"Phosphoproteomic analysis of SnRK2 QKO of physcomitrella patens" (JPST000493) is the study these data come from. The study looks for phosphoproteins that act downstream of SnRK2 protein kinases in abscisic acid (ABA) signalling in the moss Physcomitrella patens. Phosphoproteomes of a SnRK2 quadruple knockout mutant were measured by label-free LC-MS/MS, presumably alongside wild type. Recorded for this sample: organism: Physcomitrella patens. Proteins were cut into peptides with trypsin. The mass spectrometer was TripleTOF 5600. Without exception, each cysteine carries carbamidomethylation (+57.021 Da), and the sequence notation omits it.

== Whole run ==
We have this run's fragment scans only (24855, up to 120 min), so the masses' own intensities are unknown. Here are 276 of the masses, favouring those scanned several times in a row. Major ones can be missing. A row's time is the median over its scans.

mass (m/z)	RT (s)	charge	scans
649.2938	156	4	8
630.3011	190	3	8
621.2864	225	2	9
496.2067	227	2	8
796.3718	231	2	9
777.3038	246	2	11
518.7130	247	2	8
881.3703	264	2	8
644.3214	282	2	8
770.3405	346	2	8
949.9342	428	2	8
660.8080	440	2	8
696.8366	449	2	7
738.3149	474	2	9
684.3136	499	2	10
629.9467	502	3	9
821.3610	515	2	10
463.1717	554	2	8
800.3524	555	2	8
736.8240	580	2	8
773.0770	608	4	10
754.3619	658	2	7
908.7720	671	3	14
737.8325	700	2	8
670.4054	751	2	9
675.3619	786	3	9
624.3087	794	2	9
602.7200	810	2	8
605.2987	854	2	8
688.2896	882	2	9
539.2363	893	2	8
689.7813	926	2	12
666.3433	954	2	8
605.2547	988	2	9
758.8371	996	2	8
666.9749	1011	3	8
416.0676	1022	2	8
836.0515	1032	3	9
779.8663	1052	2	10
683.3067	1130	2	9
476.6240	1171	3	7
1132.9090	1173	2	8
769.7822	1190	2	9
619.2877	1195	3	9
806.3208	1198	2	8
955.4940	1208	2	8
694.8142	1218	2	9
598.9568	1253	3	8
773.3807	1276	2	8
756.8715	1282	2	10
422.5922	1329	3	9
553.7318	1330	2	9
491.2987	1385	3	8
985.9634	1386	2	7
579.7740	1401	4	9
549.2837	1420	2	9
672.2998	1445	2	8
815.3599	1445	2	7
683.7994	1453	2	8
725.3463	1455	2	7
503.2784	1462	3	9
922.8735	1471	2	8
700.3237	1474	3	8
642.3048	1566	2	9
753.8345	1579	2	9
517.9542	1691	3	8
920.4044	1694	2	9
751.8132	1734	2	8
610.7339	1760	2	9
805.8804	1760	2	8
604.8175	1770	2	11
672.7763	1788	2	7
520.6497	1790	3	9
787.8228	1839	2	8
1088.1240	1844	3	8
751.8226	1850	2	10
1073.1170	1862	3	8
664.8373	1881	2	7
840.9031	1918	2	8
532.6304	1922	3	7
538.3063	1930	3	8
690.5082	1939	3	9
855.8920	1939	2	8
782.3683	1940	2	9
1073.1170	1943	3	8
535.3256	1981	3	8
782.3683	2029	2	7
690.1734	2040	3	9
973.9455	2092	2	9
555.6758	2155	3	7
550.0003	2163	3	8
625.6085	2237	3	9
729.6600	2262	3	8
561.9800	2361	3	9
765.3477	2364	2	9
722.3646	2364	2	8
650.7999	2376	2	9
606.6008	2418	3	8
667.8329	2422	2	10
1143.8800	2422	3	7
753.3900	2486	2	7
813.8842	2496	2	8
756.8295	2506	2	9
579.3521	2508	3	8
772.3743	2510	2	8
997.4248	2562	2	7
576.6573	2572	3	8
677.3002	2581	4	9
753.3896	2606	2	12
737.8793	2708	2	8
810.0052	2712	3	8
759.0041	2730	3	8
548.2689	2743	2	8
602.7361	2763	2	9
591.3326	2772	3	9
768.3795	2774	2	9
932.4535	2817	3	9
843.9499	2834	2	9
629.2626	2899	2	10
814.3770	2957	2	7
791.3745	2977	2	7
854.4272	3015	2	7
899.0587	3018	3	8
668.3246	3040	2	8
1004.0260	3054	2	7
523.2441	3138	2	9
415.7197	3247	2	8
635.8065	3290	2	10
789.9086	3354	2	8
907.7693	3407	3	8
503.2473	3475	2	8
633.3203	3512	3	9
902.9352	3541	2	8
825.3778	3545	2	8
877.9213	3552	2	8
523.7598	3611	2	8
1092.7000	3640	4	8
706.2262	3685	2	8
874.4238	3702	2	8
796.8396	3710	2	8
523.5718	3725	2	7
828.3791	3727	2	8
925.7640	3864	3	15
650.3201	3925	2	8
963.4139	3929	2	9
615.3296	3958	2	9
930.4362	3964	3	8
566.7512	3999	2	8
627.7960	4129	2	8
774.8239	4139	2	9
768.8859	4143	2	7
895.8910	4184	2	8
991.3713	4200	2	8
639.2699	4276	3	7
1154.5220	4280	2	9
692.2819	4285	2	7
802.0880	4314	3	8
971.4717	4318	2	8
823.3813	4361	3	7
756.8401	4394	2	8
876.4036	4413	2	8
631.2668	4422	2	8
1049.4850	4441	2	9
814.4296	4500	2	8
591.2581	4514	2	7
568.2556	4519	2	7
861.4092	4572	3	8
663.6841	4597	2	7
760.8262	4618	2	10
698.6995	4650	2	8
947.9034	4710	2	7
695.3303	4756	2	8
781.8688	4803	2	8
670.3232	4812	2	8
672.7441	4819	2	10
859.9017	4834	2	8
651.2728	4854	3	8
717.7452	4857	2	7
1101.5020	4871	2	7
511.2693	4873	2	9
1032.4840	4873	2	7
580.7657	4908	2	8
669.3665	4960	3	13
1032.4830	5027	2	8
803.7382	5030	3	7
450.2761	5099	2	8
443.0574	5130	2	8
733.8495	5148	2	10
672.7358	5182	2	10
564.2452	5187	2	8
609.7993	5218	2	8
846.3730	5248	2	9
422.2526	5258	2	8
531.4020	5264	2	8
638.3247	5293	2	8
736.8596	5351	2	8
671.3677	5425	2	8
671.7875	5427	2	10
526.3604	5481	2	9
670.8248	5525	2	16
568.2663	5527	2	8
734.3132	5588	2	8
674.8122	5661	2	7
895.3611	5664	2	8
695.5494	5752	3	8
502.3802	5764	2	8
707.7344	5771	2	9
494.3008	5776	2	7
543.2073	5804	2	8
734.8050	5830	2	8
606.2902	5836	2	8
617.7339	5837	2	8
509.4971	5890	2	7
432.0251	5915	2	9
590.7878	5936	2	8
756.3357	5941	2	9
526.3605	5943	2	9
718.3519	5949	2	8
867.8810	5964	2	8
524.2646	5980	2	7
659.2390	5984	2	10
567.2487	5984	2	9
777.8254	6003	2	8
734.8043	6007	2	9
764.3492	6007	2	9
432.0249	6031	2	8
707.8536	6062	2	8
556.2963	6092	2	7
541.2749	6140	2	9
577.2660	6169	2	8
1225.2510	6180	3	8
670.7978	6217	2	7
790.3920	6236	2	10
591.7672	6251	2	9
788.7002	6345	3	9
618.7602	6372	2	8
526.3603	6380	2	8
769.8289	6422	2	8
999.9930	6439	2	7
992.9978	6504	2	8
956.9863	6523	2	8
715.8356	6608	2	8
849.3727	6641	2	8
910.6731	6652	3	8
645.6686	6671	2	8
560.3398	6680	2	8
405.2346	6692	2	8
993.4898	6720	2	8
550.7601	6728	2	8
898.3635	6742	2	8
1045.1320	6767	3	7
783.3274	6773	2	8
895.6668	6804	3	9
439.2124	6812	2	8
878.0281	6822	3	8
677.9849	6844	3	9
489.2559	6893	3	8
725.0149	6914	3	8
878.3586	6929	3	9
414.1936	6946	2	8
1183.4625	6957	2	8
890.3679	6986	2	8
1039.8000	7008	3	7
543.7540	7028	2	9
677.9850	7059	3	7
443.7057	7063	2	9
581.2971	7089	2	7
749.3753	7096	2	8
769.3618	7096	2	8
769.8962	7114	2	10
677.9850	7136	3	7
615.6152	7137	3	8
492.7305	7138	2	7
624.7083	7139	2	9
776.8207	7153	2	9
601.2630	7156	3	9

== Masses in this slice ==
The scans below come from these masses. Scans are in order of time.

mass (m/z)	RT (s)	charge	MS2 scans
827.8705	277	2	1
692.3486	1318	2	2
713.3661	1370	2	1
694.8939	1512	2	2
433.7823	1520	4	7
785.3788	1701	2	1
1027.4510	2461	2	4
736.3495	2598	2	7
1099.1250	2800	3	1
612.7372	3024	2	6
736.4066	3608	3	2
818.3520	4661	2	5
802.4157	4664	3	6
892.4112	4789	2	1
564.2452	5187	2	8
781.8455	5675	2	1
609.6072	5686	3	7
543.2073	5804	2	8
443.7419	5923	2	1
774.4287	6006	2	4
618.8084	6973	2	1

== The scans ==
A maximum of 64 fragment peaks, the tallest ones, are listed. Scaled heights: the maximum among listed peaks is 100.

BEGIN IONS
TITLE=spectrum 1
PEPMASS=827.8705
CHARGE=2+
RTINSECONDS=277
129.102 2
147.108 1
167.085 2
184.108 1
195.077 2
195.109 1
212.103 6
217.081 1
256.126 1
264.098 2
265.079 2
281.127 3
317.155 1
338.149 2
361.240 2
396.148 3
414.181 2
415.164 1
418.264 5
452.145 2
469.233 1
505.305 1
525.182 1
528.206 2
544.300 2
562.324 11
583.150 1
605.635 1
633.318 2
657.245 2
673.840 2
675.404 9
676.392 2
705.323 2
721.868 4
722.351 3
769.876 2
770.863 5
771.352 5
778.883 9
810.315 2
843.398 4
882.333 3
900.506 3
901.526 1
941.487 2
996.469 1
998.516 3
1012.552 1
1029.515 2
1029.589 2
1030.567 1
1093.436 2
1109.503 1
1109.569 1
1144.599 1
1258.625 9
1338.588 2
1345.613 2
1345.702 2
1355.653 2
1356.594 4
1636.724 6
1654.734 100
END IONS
Peaks accounted for: 361.240 [y3 +TLK], 418.264 [y4 +G], 505.305 [y5 +S], 562.324 [y6 +G], 675.404 [y7 +L], 941.487 [y9 +S(+79.97)V], 1356.594 [y14], 770.863 [y16++ +PS], 212.103 [b2 +NP], 528.206 [b6], 657.245 [b7 +E], 1093.436 [b11], 129.102 [y1-H2O], 544.300 [y6-H2O], 900.506 [y10-H3PO4], 1109.503 [y11-H2O], 1144.599 [y12-H3PO4], 1258.625 [y14-H3PO4], 1338.588 [y14-H2O], 721.868 [y16-H3PO4++], 195.077 [b2-NH3], 281.127 [b3-H2O], 338.149 [b4-H2O], 396.148 [b5-NH3], 184.108 [a2], 778.883 [precursor-H3PO4++], 1654.734 [precursor]
Call: NPSGGDEGS(+79.97)VLGSGTLK, 99%

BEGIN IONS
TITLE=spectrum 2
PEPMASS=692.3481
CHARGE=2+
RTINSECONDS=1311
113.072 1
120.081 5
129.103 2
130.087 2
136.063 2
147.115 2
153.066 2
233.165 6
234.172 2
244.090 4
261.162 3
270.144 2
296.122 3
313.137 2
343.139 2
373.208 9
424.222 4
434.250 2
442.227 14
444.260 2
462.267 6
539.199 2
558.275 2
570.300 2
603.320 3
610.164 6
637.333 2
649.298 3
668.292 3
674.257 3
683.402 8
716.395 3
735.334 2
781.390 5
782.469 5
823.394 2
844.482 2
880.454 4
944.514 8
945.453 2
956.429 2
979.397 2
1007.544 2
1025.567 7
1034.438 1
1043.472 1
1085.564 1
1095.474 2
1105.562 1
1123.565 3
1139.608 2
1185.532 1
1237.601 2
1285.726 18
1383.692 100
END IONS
Peaks accounted for: 147.115 [y1 +K], 373.208 [y3 +PE], 668.292 [y5 +KS(+79.97)], 781.390 [y6 +L], 880.454 [y7 +V], 261.162 [b2 +FL], 603.320 [b5 +DQV], 716.395 [b6 +L], 844.482 [b7 +K], 1237.601 [b10 +S(+79.97)PE], 129.103 [y1-H2O], 130.087 [y1-NH3], 442.227 [y4-H3PO4], 683.402 [y6-H3PO4], 782.469 [y7-H3PO4], 1025.567 [y9-H3PO4], 1139.608 [b10-H3PO4], 570.300 [b10-H3PO4++], 233.165 [a2], 1383.692 [precursor], 120.081 [imm. F]
Call: FLDQVLKS(+79.97)PEK, 99%

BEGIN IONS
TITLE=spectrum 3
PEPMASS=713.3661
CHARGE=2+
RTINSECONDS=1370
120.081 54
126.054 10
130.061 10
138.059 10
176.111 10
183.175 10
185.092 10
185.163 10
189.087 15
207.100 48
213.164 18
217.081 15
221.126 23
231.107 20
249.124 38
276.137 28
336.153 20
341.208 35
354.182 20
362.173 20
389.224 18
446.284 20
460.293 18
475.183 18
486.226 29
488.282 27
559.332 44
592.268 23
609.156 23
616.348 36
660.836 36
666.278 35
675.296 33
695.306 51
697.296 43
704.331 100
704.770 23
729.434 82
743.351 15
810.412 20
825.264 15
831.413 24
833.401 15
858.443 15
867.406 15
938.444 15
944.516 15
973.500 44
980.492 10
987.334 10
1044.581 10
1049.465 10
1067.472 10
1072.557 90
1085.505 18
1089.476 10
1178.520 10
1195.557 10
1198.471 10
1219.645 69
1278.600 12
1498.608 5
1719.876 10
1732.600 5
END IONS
Peaks accounted for: 207.100 [y2 +TS], 697.296 [y6], 867.406 [y8 +GI], 938.444 [y9 +A], 1085.505 [y10 +F], 488.282 [b4], 559.332 [b5 +A], 616.348 [b6 +G], 729.434 [b7 +I], 973.500 [b9 +ED], 1072.557 [b10 +V], 1219.645 [b11 +F], 189.087 [y2-H2O], 336.153 [y3-H2O], 1195.557 [y11-H2O], 185.163 [a2], 460.293 [a4], 221.126 [FT-CO internal], 249.124 [FT internal], 362.173 [DVF internal], 120.081 [imm. F]
Call: VLQFAGIEDVFTS, 99%

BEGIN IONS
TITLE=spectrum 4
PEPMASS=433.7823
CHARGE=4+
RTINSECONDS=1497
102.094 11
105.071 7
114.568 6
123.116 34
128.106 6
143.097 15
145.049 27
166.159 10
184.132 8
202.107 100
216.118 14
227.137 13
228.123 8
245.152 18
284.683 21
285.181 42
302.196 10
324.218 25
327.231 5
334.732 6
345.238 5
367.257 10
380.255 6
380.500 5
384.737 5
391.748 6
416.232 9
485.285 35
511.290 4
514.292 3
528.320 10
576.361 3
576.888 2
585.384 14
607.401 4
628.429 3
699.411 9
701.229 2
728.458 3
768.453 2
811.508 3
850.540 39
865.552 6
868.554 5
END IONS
Peaks accounted for: no ion series assigned
Call: unidentified

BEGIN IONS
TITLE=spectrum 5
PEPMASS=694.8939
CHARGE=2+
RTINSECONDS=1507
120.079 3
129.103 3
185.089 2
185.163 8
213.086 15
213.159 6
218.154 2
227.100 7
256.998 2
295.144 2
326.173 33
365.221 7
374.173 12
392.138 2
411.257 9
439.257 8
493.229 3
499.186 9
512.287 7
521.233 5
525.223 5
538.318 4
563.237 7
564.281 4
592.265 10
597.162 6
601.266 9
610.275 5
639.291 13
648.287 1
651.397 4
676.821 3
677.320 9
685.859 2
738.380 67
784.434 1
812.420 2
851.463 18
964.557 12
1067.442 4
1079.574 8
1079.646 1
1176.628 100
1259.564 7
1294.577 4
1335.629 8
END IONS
Peaks accounted for: 365.221 [y3 +FAK], 512.287 [y4 +F], 738.380 [y6 +PE], 851.463 [y7 +L], 964.557 [y8 +L], 1079.574 [y9 +D], 1176.628 [y10 +P], 213.159 [b2 +VL], 538.318 [b5 +PDL], 651.397 [b6 +L], 129.103 [y1-H2O], 185.163 [a2], 213.086 [PD internal], 227.100 [PE internal], 295.144 [FF internal], 326.173 [LPD internal], 374.173 [PEF internal], 439.257 [LPDL internal], 120.079 [imm. F]
Call: VLPDLLPEFFAK, 99%

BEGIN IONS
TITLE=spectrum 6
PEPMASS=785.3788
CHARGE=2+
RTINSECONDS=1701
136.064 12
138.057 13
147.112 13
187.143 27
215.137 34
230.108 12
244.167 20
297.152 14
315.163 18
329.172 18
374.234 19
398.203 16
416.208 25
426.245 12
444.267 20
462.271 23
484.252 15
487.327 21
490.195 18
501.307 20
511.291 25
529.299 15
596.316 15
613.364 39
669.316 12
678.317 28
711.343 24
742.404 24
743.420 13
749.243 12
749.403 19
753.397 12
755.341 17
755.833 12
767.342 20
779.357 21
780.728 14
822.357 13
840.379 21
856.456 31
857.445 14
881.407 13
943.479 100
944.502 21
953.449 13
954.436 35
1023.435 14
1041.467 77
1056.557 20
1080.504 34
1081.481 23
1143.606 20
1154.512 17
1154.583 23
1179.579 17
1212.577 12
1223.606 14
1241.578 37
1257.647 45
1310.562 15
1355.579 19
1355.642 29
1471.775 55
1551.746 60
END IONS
Peaks accounted for: 147.112 [y1 +K], 374.234 [y3 +NI], 487.327 [y4 +L], 711.343 [y6 +GS(+79.97)], 840.379 [y7 +E], 954.436 [y8 +N], 1041.467 [y9 +S], 1241.578 [y11 +SL], 1355.642 [y12 +N], 678.317 [y12++], 215.137 [b2 +TL], 416.208 [b4 +NS], 529.299 [b5 +L], 1310.562 [b12], 613.364 [y6-H3PO4], 742.404 [y7-H3PO4], 856.456 [y8-H3PO4], 943.479 [y9-H3PO4], 1023.435 [y9-H2O], 1056.557 [y10-H3PO4], 1143.606 [y11-H3PO4], 1257.647 [y12-H3PO4], 669.316 [y12-H2O++], 398.203 [b4-H2O], 511.291 [b5-H2O], 1212.577 [b12-H3PO4], 187.143 [a2]
Call: TLNSLSNEGS(+79.97)LNIK, 99%

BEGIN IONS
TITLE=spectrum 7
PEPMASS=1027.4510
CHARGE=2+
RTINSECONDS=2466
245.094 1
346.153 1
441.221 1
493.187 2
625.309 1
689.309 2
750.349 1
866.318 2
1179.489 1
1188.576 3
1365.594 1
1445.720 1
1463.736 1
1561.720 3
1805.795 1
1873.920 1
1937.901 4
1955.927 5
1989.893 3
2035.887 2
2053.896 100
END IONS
Peaks accounted for: 1179.489 [y11], 1365.594 [y13 +SV], 1561.720 [y15 +PV], 1805.795 [y17 +PM(+15.99)], 346.153 [b3 +(-17.03)-QHP], 493.187 [b4 +M(+15.99)], 689.309 [b6 +PV], 1188.576 [b11], 441.221 [y9-H3PO4++], 1463.736 [y15-H3PO4], 625.309 [b6-CH4SO], 2053.896 [precursor]
Call: (-17.03)-QHPM(+15.99)PVSVEAIGSSSS(+79.97)SFK, 20%; alternatively (-17.03)-QHPM(+15.99)PVSVEAIGSSSSS(+79.97)FK, 20%; alternatively (-17.03)-QHPM(+15.99)PVSVEAIGSSS(+79.97)SSFK, 15%; alternatively (-17.03)-QHPM(+15.99)PVSVEAIGSS(+79.97)SSSFK, 15%
The site of the modification is ambiguous.

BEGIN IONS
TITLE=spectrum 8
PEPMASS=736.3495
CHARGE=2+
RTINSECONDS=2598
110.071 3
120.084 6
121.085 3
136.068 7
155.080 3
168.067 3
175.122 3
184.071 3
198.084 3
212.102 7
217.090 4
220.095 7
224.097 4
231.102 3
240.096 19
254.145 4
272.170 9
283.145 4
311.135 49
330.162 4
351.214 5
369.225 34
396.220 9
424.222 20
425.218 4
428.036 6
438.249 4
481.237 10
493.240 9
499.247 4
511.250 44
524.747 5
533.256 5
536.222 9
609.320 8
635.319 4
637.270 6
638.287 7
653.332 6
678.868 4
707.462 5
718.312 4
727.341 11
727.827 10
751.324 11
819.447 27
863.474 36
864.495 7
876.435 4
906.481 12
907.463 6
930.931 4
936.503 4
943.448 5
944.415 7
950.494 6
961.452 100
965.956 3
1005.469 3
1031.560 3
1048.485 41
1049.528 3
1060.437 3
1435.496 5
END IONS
Peaks accounted for: 175.122 [y1 +R], 272.170 [y2 +P], 369.225 [y3 +P], 536.222 [y4 +S(+79.97)], 637.270 [y5 +T], 751.324 [y6 +N], 961.452 [y8 +PL], 481.237 [y8++], 1048.485 [y9 +S], 524.747 [y9++], 240.096 [b2 +(-17.03)-QQ], 311.135 [b3 +A], 424.222 [b4 +L], 511.250 [b5 +S], 351.214 [y3-H2O], 438.249 [y4-H3PO4], 653.332 [y6-H3PO4], 863.474 [y8-H3PO4], 943.448 [y8-H2O], 944.415 [y8-NH3], 950.494 [y9-H3PO4], 493.240 [b5-H2O], 212.102 [a2], 283.145 [a3], 727.341 [precursor-H2O++], 727.827 [precursor-NH3++]
Call: (-17.03)-QQALSPLNTS(+79.97)PPR, 99%

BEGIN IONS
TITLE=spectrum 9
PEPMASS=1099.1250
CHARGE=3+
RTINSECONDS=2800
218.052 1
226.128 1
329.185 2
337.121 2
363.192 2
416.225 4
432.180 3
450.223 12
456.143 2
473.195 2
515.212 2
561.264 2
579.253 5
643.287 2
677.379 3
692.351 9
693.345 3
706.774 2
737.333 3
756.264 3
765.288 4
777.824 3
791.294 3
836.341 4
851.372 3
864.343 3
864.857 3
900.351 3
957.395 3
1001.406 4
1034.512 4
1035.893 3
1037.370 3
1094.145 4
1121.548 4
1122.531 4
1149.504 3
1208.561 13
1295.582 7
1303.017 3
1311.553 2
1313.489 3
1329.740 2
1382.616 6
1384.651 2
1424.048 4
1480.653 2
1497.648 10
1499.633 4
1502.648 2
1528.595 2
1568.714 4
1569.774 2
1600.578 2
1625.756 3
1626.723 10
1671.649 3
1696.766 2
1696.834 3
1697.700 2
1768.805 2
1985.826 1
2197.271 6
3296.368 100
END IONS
Peaks accounted for: 363.192 [y3 +TDK], 450.223 [y4 +S], 579.253 [y5 +E], 692.351 [y6 +L], 1034.512 [y9 +NDI], 1121.548 [y10 +S], 561.264 [y10++], 1208.561 [y11 +S], 1295.582 [y12 +S], 1382.616 [y13 +S], 1497.648 [y14 +D], 1568.714 [y15 +A], 1625.756 [y16 +G], 1696.766 [y17 +A], 1037.370 [b8], 1528.595 [b13], 864.343 [b16++ +AAG], 1480.653 [y14-NH3], 756.264 [b13-NH3++], 791.294 [b14-H2O++], 1035.893 [b20-NH3++]
Call: SM(+15.99)QSTKY(+79.97)DGAFDTAAGADSSSSNDILESTDK, 30%; alternatively SM(+15.99)QS(+79.97)TKYDGAFDTAAGADSSSSNDILESTDK, 20%; alternatively S(+79.97)M(+15.99)QSTKYDGAFDTAAGADSSSSNDILESTDK, 20%; alternatively SM(+15.99)QST(+79.97)KYDGAFDTAAGADSSSSNDILESTDK, 10%
The site of the modification is ambiguous.

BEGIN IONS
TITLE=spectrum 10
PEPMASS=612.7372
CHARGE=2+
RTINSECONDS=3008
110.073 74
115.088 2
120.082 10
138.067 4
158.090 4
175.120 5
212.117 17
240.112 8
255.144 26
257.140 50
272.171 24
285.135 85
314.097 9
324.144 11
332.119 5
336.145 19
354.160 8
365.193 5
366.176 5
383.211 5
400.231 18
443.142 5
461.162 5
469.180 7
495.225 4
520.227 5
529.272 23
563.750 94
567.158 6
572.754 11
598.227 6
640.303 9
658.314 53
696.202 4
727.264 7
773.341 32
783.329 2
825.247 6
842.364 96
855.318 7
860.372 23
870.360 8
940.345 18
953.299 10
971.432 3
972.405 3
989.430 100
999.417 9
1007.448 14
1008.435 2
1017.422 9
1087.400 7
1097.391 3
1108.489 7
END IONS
Peaks accounted for: 175.120 [y1 +R], 272.171 [y2 +P], 400.231 [y3 +Q], 529.272 [y4 +E], 658.314 [y5 +E], 773.341 [y6 +D], 940.345 [y7 +S(+79.97)], 1087.400 [y8 +F], 285.135 [b2 +HF], 567.158 [b4 +S(+79.97)D], 696.202 [b5 +E], 825.247 [b6 +E], 953.299 [b7 +Q], 158.090 [y1-NH3], 255.144 [y2-NH3], 383.211 [y3-NH3], 640.303 [y5-H2O], 842.364 [y7-H3PO4], 989.430 [y8-H3PO4], 495.225 [y8-H3PO4++], 354.160 [b3-H3PO4], 469.180 [b4-H3PO4], 598.227 [b5-H3PO4], 727.264 [b6-H3PO4], 855.318 [b7-H3PO4], 257.140 [a2], 563.750 [precursor-H3PO4++], 110.073 [imm. H], 120.082 [imm. F]
Call: HFS(+79.97)DEEQPR, 99%

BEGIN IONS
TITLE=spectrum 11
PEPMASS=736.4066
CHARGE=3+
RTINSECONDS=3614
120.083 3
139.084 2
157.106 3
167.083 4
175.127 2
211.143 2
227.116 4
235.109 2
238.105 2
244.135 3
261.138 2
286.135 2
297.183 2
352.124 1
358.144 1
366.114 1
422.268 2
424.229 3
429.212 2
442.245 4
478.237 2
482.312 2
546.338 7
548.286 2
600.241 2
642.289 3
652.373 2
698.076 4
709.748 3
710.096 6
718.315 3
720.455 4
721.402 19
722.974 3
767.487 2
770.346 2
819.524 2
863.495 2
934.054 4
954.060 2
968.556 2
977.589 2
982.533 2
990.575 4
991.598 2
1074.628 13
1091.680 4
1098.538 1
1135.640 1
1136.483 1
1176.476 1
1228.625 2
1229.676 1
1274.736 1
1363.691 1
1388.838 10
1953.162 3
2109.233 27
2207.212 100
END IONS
Peaks accounted for: 482.312 [y4], 1091.680 [y10], 546.338 [y10++], 1388.838 [y13 +PSL], 982.533 [y18++], 442.245 [b4], 652.373 [b6 +PL], 720.455 [y6-NH3], 819.524 [y7-NH3], 977.589 [y9-NH3], 1074.628 [y10-NH3], 1274.736 [y12-NH3], 1953.162 [y19-H3PO4], 227.116 [b2-NH3], 424.229 [b4-H2O], 721.402 [b7-H3PO4], 1098.538 [b10-H2O], 2207.212 [precursor]
Call: RSPTPLS(+79.97)PSLPASVVRPPLR, 90%

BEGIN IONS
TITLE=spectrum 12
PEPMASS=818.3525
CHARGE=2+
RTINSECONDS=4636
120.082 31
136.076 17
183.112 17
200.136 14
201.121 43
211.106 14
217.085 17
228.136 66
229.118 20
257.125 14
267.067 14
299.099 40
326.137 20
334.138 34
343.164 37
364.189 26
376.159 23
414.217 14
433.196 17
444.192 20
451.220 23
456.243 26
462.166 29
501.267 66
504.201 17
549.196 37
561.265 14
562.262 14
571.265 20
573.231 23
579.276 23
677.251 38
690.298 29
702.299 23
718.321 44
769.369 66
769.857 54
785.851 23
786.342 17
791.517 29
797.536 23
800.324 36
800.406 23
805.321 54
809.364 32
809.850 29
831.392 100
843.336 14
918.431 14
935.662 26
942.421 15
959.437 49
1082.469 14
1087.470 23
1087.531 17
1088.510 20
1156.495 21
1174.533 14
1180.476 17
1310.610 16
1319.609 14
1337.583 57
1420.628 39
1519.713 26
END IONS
Peaks accounted for: 299.099 [y2 +T(+79.97)V], 462.166 [y3 +Y], 549.196 [y4 +S], 677.251 [y5 +Q], 805.321 [y6 +Q], 1180.476 [y9 +DM(+15.99)I], 228.136 [b2 +NL], 343.164 [b3 +D], 456.243 [b4 +I], 571.265 [b5 +D], 718.321 [b6 +M(+15.99)], 831.392 [b7 +I], 959.437 [b8 +Q], 1174.533 [b10 +QS], 1337.583 [b11 +Y], 201.121 [y2-H3PO4], 364.189 [y3-H3PO4], 451.220 [y4-H3PO4], 579.276 [y5-H3PO4], 1082.469 [y9-H3PO4], 1310.610 [y11-H3PO4], 211.106 [b2-NH3], 326.137 [b3-NH3], 942.421 [b8-NH3], 1319.609 [b11-H2O], 1420.628 [b12-H3PO4], 200.136 [a2], 769.369 [precursor-H3PO4++], 809.850 [precursor-NH3++], 229.118 [LD internal], 257.125 [QQ internal], 136.076 [imm. Y]
Call: NLDIDM(+15.99)IQQSYT(+79.97)V, 99%

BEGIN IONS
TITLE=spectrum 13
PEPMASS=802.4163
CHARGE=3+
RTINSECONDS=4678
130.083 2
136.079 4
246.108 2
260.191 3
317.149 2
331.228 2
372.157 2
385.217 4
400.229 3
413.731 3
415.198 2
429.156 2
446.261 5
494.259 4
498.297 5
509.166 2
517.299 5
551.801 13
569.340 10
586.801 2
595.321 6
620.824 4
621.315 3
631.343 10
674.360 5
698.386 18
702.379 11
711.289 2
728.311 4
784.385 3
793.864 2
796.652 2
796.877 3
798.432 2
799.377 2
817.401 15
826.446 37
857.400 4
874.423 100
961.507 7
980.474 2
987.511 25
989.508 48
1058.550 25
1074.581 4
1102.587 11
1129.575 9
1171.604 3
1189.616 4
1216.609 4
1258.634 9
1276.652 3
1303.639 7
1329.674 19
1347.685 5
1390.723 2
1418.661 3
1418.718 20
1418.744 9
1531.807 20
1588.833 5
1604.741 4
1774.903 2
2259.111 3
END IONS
Peaks accounted for: 331.228 [y3 +AIK], 446.261 [y4 +D], 517.299 [y5 +A], 631.343 [y6 +N], 702.379 [y7 +A], 817.401 [y8 +D], 874.423 [y9 +G], 987.511 [y10 +L], 494.259 [y10++], 1058.550 [y11 +A], 1129.575 [y12 +A], 1216.609 [y13 +S], 1303.639 [y14 +S], 385.217 [b3 +RVQ(+0.98)], 498.297 [b4 +L], 569.340 [b5 +A], 698.386 [b6 +E], 826.446 [b7 +Q], 413.731 [b7++], 989.508 [b8 +Y], 1102.587 [b9 +L], 551.801 [b9++], 1189.616 [b10 +S], 595.321 [b10++], 1276.652 [b11 +S], 1347.685 [b12 +A], 674.360 [b12++], 1418.718 [b13 +A], 1531.807 [b14 +L], 1588.833 [b15 +G], 1774.903 [b17 +DA], 980.474 [b19++ +NA], 2259.111 [b22 +DAI], 857.400 [y9-NH3], 1171.604 [b10-H2O], 586.801 [b10-NH3++], 1258.634 [b11-H2O], 1329.674 [b12-H2O], 961.507 [a8], 1390.723 [a13], 246.108 [SSA internal]
Call: RVQ(+0.98)LAEQYLSSAALGDANADAIK, 98%

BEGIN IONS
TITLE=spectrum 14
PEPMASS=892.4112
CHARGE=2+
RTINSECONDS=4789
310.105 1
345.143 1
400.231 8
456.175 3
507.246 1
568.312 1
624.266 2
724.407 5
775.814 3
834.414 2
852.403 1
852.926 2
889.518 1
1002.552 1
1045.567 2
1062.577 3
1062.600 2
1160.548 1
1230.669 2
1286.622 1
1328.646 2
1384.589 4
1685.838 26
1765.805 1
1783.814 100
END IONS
Peaks accounted for: 400.231 [y4], 724.407 [y7 +PAR], 1160.548 [y11], 1328.646 [y13 +PA], 456.175 [b4], 624.266 [b6 +PA], 1384.589 [b13], 1062.577 [y11-H3PO4], 1230.669 [y13-H3PO4], 310.105 [b3-H2O], 1286.622 [b13-H3PO4], 1783.814 [precursor]
Call: (-17.03)-QSEQPAPTAS(+79.97)PARPGAR, 75%; alternatively (-17.03)-QSEQPAPT(+79.97)ASPARPGAR, 15%
The site of the modification is ambiguous.

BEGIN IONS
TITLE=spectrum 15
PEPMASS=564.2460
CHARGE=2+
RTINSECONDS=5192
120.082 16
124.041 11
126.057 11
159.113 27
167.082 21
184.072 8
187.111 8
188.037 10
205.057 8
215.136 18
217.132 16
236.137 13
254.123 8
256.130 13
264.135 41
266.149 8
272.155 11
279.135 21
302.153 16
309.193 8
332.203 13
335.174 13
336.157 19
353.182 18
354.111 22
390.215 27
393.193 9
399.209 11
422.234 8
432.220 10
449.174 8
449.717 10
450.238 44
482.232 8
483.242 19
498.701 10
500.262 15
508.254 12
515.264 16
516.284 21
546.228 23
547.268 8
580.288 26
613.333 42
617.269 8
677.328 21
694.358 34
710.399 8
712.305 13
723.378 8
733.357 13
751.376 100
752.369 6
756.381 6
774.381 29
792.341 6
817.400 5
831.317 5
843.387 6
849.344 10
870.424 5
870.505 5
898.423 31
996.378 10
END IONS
Peaks accounted for: 279.135 [y2 +M(+15.99)L], 336.157 [y3 +G], 580.288 [y5 +PF], 677.328 [y6 +P], 774.381 [y7 +P], 187.111 [b2 +SV], 354.111 [b3 +S(+79.97)], 792.341 [b7], 849.344 [b8 +G], 996.378 [b9 +M(+15.99)], 215.136 [y2-CH4SO], 613.333 [y6-CH4SO], 843.387 [y8-H3PO4], 256.130 [b3-H3PO4], 353.182 [b4-H3PO4], 450.238 [b5-H3PO4], 694.358 [b7-H3PO4], 751.376 [b8-H3PO4], 898.423 [b9-H3PO4], 159.113 [a2], 515.264 [precursor-H3PO4++], 120.082 [imm. F]
Call: SVS(+79.97)PPPFGM(+15.99)L, 70%; alternatively S(+79.97)VSPPPFGM(+15.99)L, 25%
The site of the modification is ambiguous.

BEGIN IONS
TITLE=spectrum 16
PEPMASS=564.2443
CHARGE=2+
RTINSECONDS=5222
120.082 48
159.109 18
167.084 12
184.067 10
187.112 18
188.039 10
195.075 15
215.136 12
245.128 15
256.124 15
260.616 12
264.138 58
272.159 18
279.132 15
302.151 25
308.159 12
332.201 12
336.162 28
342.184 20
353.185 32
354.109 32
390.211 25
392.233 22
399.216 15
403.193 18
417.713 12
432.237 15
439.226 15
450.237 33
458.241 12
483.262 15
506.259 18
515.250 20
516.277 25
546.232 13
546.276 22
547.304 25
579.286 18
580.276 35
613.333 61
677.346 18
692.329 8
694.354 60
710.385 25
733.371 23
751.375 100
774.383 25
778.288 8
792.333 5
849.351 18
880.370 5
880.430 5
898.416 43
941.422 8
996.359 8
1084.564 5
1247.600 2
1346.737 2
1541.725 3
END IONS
Peaks accounted for: 279.132 [y2 +M(+15.99)L], 336.162 [y3 +G], 580.276 [y5 +PF], 677.346 [y6 +P], 774.383 [y7 +P], 354.109 [b3 +SVS(+79.97)], 792.333 [b7], 849.351 [b8 +G], 272.159 [y3-CH4SO], 516.277 [y5-CH4SO], 613.333 [y6-CH4SO], 710.385 [y7-CH4SO], 353.185 [b4-H3PO4], 450.237 [b5-H3PO4], 694.354 [b7-H3PO4], 751.375 [b8-H3PO4], 898.416 [b9-H3PO4], 515.250 [precursor-H3PO4++], 245.128 [PF internal], 302.151 [PFG internal], 342.184 [PPF internal], 120.082 [imm. F]
Call: SVS(+79.97)PPPFGM(+15.99)L, 80%; alternatively S(+79.97)VSPPPFGM(+15.99)L, 20%
The site of the modification is ambiguous.

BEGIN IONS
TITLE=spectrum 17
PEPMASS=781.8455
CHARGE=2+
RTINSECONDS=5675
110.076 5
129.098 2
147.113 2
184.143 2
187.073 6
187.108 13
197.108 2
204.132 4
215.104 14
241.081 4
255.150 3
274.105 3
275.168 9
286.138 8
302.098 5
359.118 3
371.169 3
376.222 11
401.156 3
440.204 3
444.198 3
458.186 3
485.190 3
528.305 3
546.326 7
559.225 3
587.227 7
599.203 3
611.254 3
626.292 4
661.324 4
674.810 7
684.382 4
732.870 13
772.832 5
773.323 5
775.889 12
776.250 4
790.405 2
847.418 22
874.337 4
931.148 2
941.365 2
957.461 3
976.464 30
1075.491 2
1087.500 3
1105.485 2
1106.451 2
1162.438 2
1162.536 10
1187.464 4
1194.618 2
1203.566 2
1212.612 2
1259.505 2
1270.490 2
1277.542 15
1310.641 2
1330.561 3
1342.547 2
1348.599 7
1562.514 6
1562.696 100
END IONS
Peaks accounted for: 147.113 [y1 +K], 204.132 [y2 +G], 275.168 [y3 +A], 376.222 [y4 +T], 546.326 [y6 +GL], 790.405 [y8 +ED], 847.418 [y9 +G], 976.464 [y10 +E], 1105.485 [y11 +E], 1162.536 [y12 +G], 1277.542 [y13 +D], 1348.599 [y14 +A], 215.104 [b2 +DV], 286.138 [b3 +A], 458.186 [b5 +DG], 587.227 [b6 +E], 1187.464 [b12], 528.305 [y6-H2O], 1087.500 [y11-H2O], 1330.561 [y14-H2O], 1270.490 [b13-H2O], 187.108 [a2], 772.832 [precursor-H2O++], 773.323 [precursor-NH3++], 187.073 [AD internal], 302.098 [DGE internal], 359.118 [GEDG internal]
Call: DVADGEEGEDGLTAGK, 99%

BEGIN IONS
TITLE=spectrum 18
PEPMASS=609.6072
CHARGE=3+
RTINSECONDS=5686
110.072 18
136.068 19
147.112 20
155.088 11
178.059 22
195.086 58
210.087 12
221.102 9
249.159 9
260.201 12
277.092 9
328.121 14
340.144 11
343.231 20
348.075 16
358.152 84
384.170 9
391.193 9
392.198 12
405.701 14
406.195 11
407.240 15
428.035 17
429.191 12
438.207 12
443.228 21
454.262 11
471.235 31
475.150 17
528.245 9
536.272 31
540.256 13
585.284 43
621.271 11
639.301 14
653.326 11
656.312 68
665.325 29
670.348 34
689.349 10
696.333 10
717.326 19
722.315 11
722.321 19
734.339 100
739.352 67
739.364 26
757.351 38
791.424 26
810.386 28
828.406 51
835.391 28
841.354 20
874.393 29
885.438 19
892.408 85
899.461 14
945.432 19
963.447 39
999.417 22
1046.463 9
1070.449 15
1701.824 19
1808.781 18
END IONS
Peaks accounted for: 147.112 [y1 +K], 260.201 [y2 +I], 841.354 [y6], 999.417 [y8 +GT], 1070.449 [y9 +A], 195.086 [b2 +GH], 358.152 [b3 +Y], 471.235 [b4 +L], 585.284 [b5 +N], 656.312 [b6 +A], 757.351 [b7 +T], 828.406 [b8 +A], 885.438 [b9 +G], 406.195 [y3-NH3], 340.144 [b3-H2O], 639.301 [b6-NH3], 739.352 [b7-H2O], 810.386 [b8-H2O], 405.701 [b8-H2O++], 110.072 [imm. H]
Call: GHYLNATAGTCEEM(+31.99)IK, 45%; alternatively GHYLNATAGTCEEM(+31.99)LK, 45%
The I/L forms fit the peaks equally well.

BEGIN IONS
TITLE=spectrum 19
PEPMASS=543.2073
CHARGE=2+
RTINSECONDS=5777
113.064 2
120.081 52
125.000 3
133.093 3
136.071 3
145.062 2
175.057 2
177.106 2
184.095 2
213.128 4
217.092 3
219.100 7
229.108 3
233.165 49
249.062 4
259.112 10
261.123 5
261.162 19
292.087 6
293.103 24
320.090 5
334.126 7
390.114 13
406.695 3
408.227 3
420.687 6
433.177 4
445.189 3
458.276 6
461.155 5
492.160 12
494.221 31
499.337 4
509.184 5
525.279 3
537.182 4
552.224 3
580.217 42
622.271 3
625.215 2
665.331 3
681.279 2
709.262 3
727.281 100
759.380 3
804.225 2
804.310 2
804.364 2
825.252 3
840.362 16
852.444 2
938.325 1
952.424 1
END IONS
Peaks accounted for: 492.160 [y3 +VY(+79.97)M], 825.252 [y6 +GM(+15.99)E], 938.325 [y7 +L], 261.162 [b2 +FL], 233.165 [a2], 494.221 [precursor-H3PO4++], 433.177 [GM(+15.99)EV internal], 120.081 [imm. F]
Call: FLGM(+15.99)EVY(+79.97)M, 85%

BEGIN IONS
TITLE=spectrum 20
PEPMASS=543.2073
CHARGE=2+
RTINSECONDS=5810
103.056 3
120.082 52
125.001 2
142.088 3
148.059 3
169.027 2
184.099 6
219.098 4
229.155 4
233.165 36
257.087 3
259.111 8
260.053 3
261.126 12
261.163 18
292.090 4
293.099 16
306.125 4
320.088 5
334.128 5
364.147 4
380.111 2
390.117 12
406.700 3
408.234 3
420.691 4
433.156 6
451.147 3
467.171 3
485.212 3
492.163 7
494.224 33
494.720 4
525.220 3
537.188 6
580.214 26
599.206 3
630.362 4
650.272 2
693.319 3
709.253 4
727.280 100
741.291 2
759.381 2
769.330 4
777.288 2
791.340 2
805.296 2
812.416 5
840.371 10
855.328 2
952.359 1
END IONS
Peaks accounted for: 492.163 [y3 +VY(+79.97)M], 261.163 [b2 +FL], 693.319 [b6], 233.165 [a2], 494.224 [precursor-H3PO4++], 120.082 [imm. F]
Call: FLGM(+15.99)EVY(+79.97)M, 90%

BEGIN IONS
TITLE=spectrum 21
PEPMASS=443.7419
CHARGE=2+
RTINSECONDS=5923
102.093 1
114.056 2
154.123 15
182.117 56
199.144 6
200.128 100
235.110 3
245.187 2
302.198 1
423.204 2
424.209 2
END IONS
Peaks accounted for: 235.110 [a2]
Call: DFVAGLHK, 60%

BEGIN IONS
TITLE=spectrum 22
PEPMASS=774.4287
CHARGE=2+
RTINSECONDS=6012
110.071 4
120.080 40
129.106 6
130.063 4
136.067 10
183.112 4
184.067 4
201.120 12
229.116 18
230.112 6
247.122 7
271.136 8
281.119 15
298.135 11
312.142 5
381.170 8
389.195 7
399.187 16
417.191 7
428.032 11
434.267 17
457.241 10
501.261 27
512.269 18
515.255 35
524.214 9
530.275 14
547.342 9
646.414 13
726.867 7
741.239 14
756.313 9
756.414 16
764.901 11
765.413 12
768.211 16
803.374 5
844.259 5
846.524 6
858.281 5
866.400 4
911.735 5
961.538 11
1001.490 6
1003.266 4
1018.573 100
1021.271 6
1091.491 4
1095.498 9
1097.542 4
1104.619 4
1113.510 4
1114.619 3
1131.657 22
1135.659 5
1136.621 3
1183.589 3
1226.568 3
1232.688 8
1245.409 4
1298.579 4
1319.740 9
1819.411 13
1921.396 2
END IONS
Peaks accounted for: 434.267 [y4], 547.342 [y5 +I], 646.414 [y6 +V], 846.524 [y8 +TV], 961.538 [y9 +D], 1018.573 [y10 +G], 1131.657 [y11 +I], 1232.688 [y12 +T], 1319.740 [y13 +S], 229.116 [b2 +DL], 417.191 [b4 +ST], 530.275 [b5 +I], 803.374 [b8 +GDT], 1001.490 [b10 +VV], 1114.619 [b11 +I], 298.135 [b3-H2O], 399.187 [b4-H2O], 512.269 [b5-H2O], 201.120 [a2], 765.413 [precursor-H2O++]
Call: DLSTIGDTVVISVTK, 99%

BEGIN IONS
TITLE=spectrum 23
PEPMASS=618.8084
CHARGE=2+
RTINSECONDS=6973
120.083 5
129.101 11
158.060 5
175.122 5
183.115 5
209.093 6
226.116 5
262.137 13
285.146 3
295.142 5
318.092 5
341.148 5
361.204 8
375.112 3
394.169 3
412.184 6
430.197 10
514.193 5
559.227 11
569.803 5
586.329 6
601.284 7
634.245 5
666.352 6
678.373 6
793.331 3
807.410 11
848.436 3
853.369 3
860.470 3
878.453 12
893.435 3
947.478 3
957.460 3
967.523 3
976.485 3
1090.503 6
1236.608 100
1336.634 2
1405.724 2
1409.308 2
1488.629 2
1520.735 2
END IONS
Peaks accounted for: 262.137 [y2 +DK], 361.204 [y3 +V], 678.373 [y6 +GFL], 807.410 [y7 +E], 878.453 [y8 +A], 430.197 [b4], 559.227 [b5 +E], 1090.503 [b10], 129.101 [y1-H2O], 341.148 [b3-H2O], 412.184 [b4-H2O], 957.460 [b9-H2O], 120.083 [imm. F]
Call: DDKAEGFLVDK, 99%

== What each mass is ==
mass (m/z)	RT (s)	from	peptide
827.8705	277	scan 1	NPSGGDEGS(+79.97)VLGSGTLK
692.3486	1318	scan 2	FLDQVLKS(+79.97)PEK
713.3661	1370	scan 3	VLQFAGIEDVFTS
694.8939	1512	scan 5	VLPDLLPEFFAK
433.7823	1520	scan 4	not assigned
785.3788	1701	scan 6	TLNSLSNEGS(+79.97)LNIK
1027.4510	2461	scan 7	(-17.03)-QHPM(+15.99)PVSVEAIGSSSS(+79.97)SFK (only a guess)
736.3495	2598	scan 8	(-17.03)-QQALSPLNTS(+79.97)PPR
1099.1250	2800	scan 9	SM(+15.99)QSTKY(+79.97)DGAFDTAAGADSSSSNDILESTDK (site uncertain)
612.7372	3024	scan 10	HFS(+79.97)DEEQPR
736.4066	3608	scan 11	RSPTPLS(+79.97)PSLPASVVRPPLR
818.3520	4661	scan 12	NLDIDM(+15.99)IQQSYT(+79.97)V
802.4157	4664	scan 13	RVQ(+0.98)LAEQYLSSAALGDANADAIK
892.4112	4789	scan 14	(-17.03)-QSEQPAPTAS(+79.97)PARPGAR (site uncertain)
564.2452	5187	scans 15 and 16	SVS(+79.97)PPPFGM(+15.99)L (site uncertain)
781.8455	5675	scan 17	DVADGEEGEDGLTAGK
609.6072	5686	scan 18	GHYLNATAGTCEEM(+31.99)IK (I or L uncertain)
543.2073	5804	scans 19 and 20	FLGM(+15.99)EVY(+79.97)M
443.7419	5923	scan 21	DFVAGLHK (uncertain)
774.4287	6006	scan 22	DLSTIGDTVVISVTK
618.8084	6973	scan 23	DDKAEGFLVDK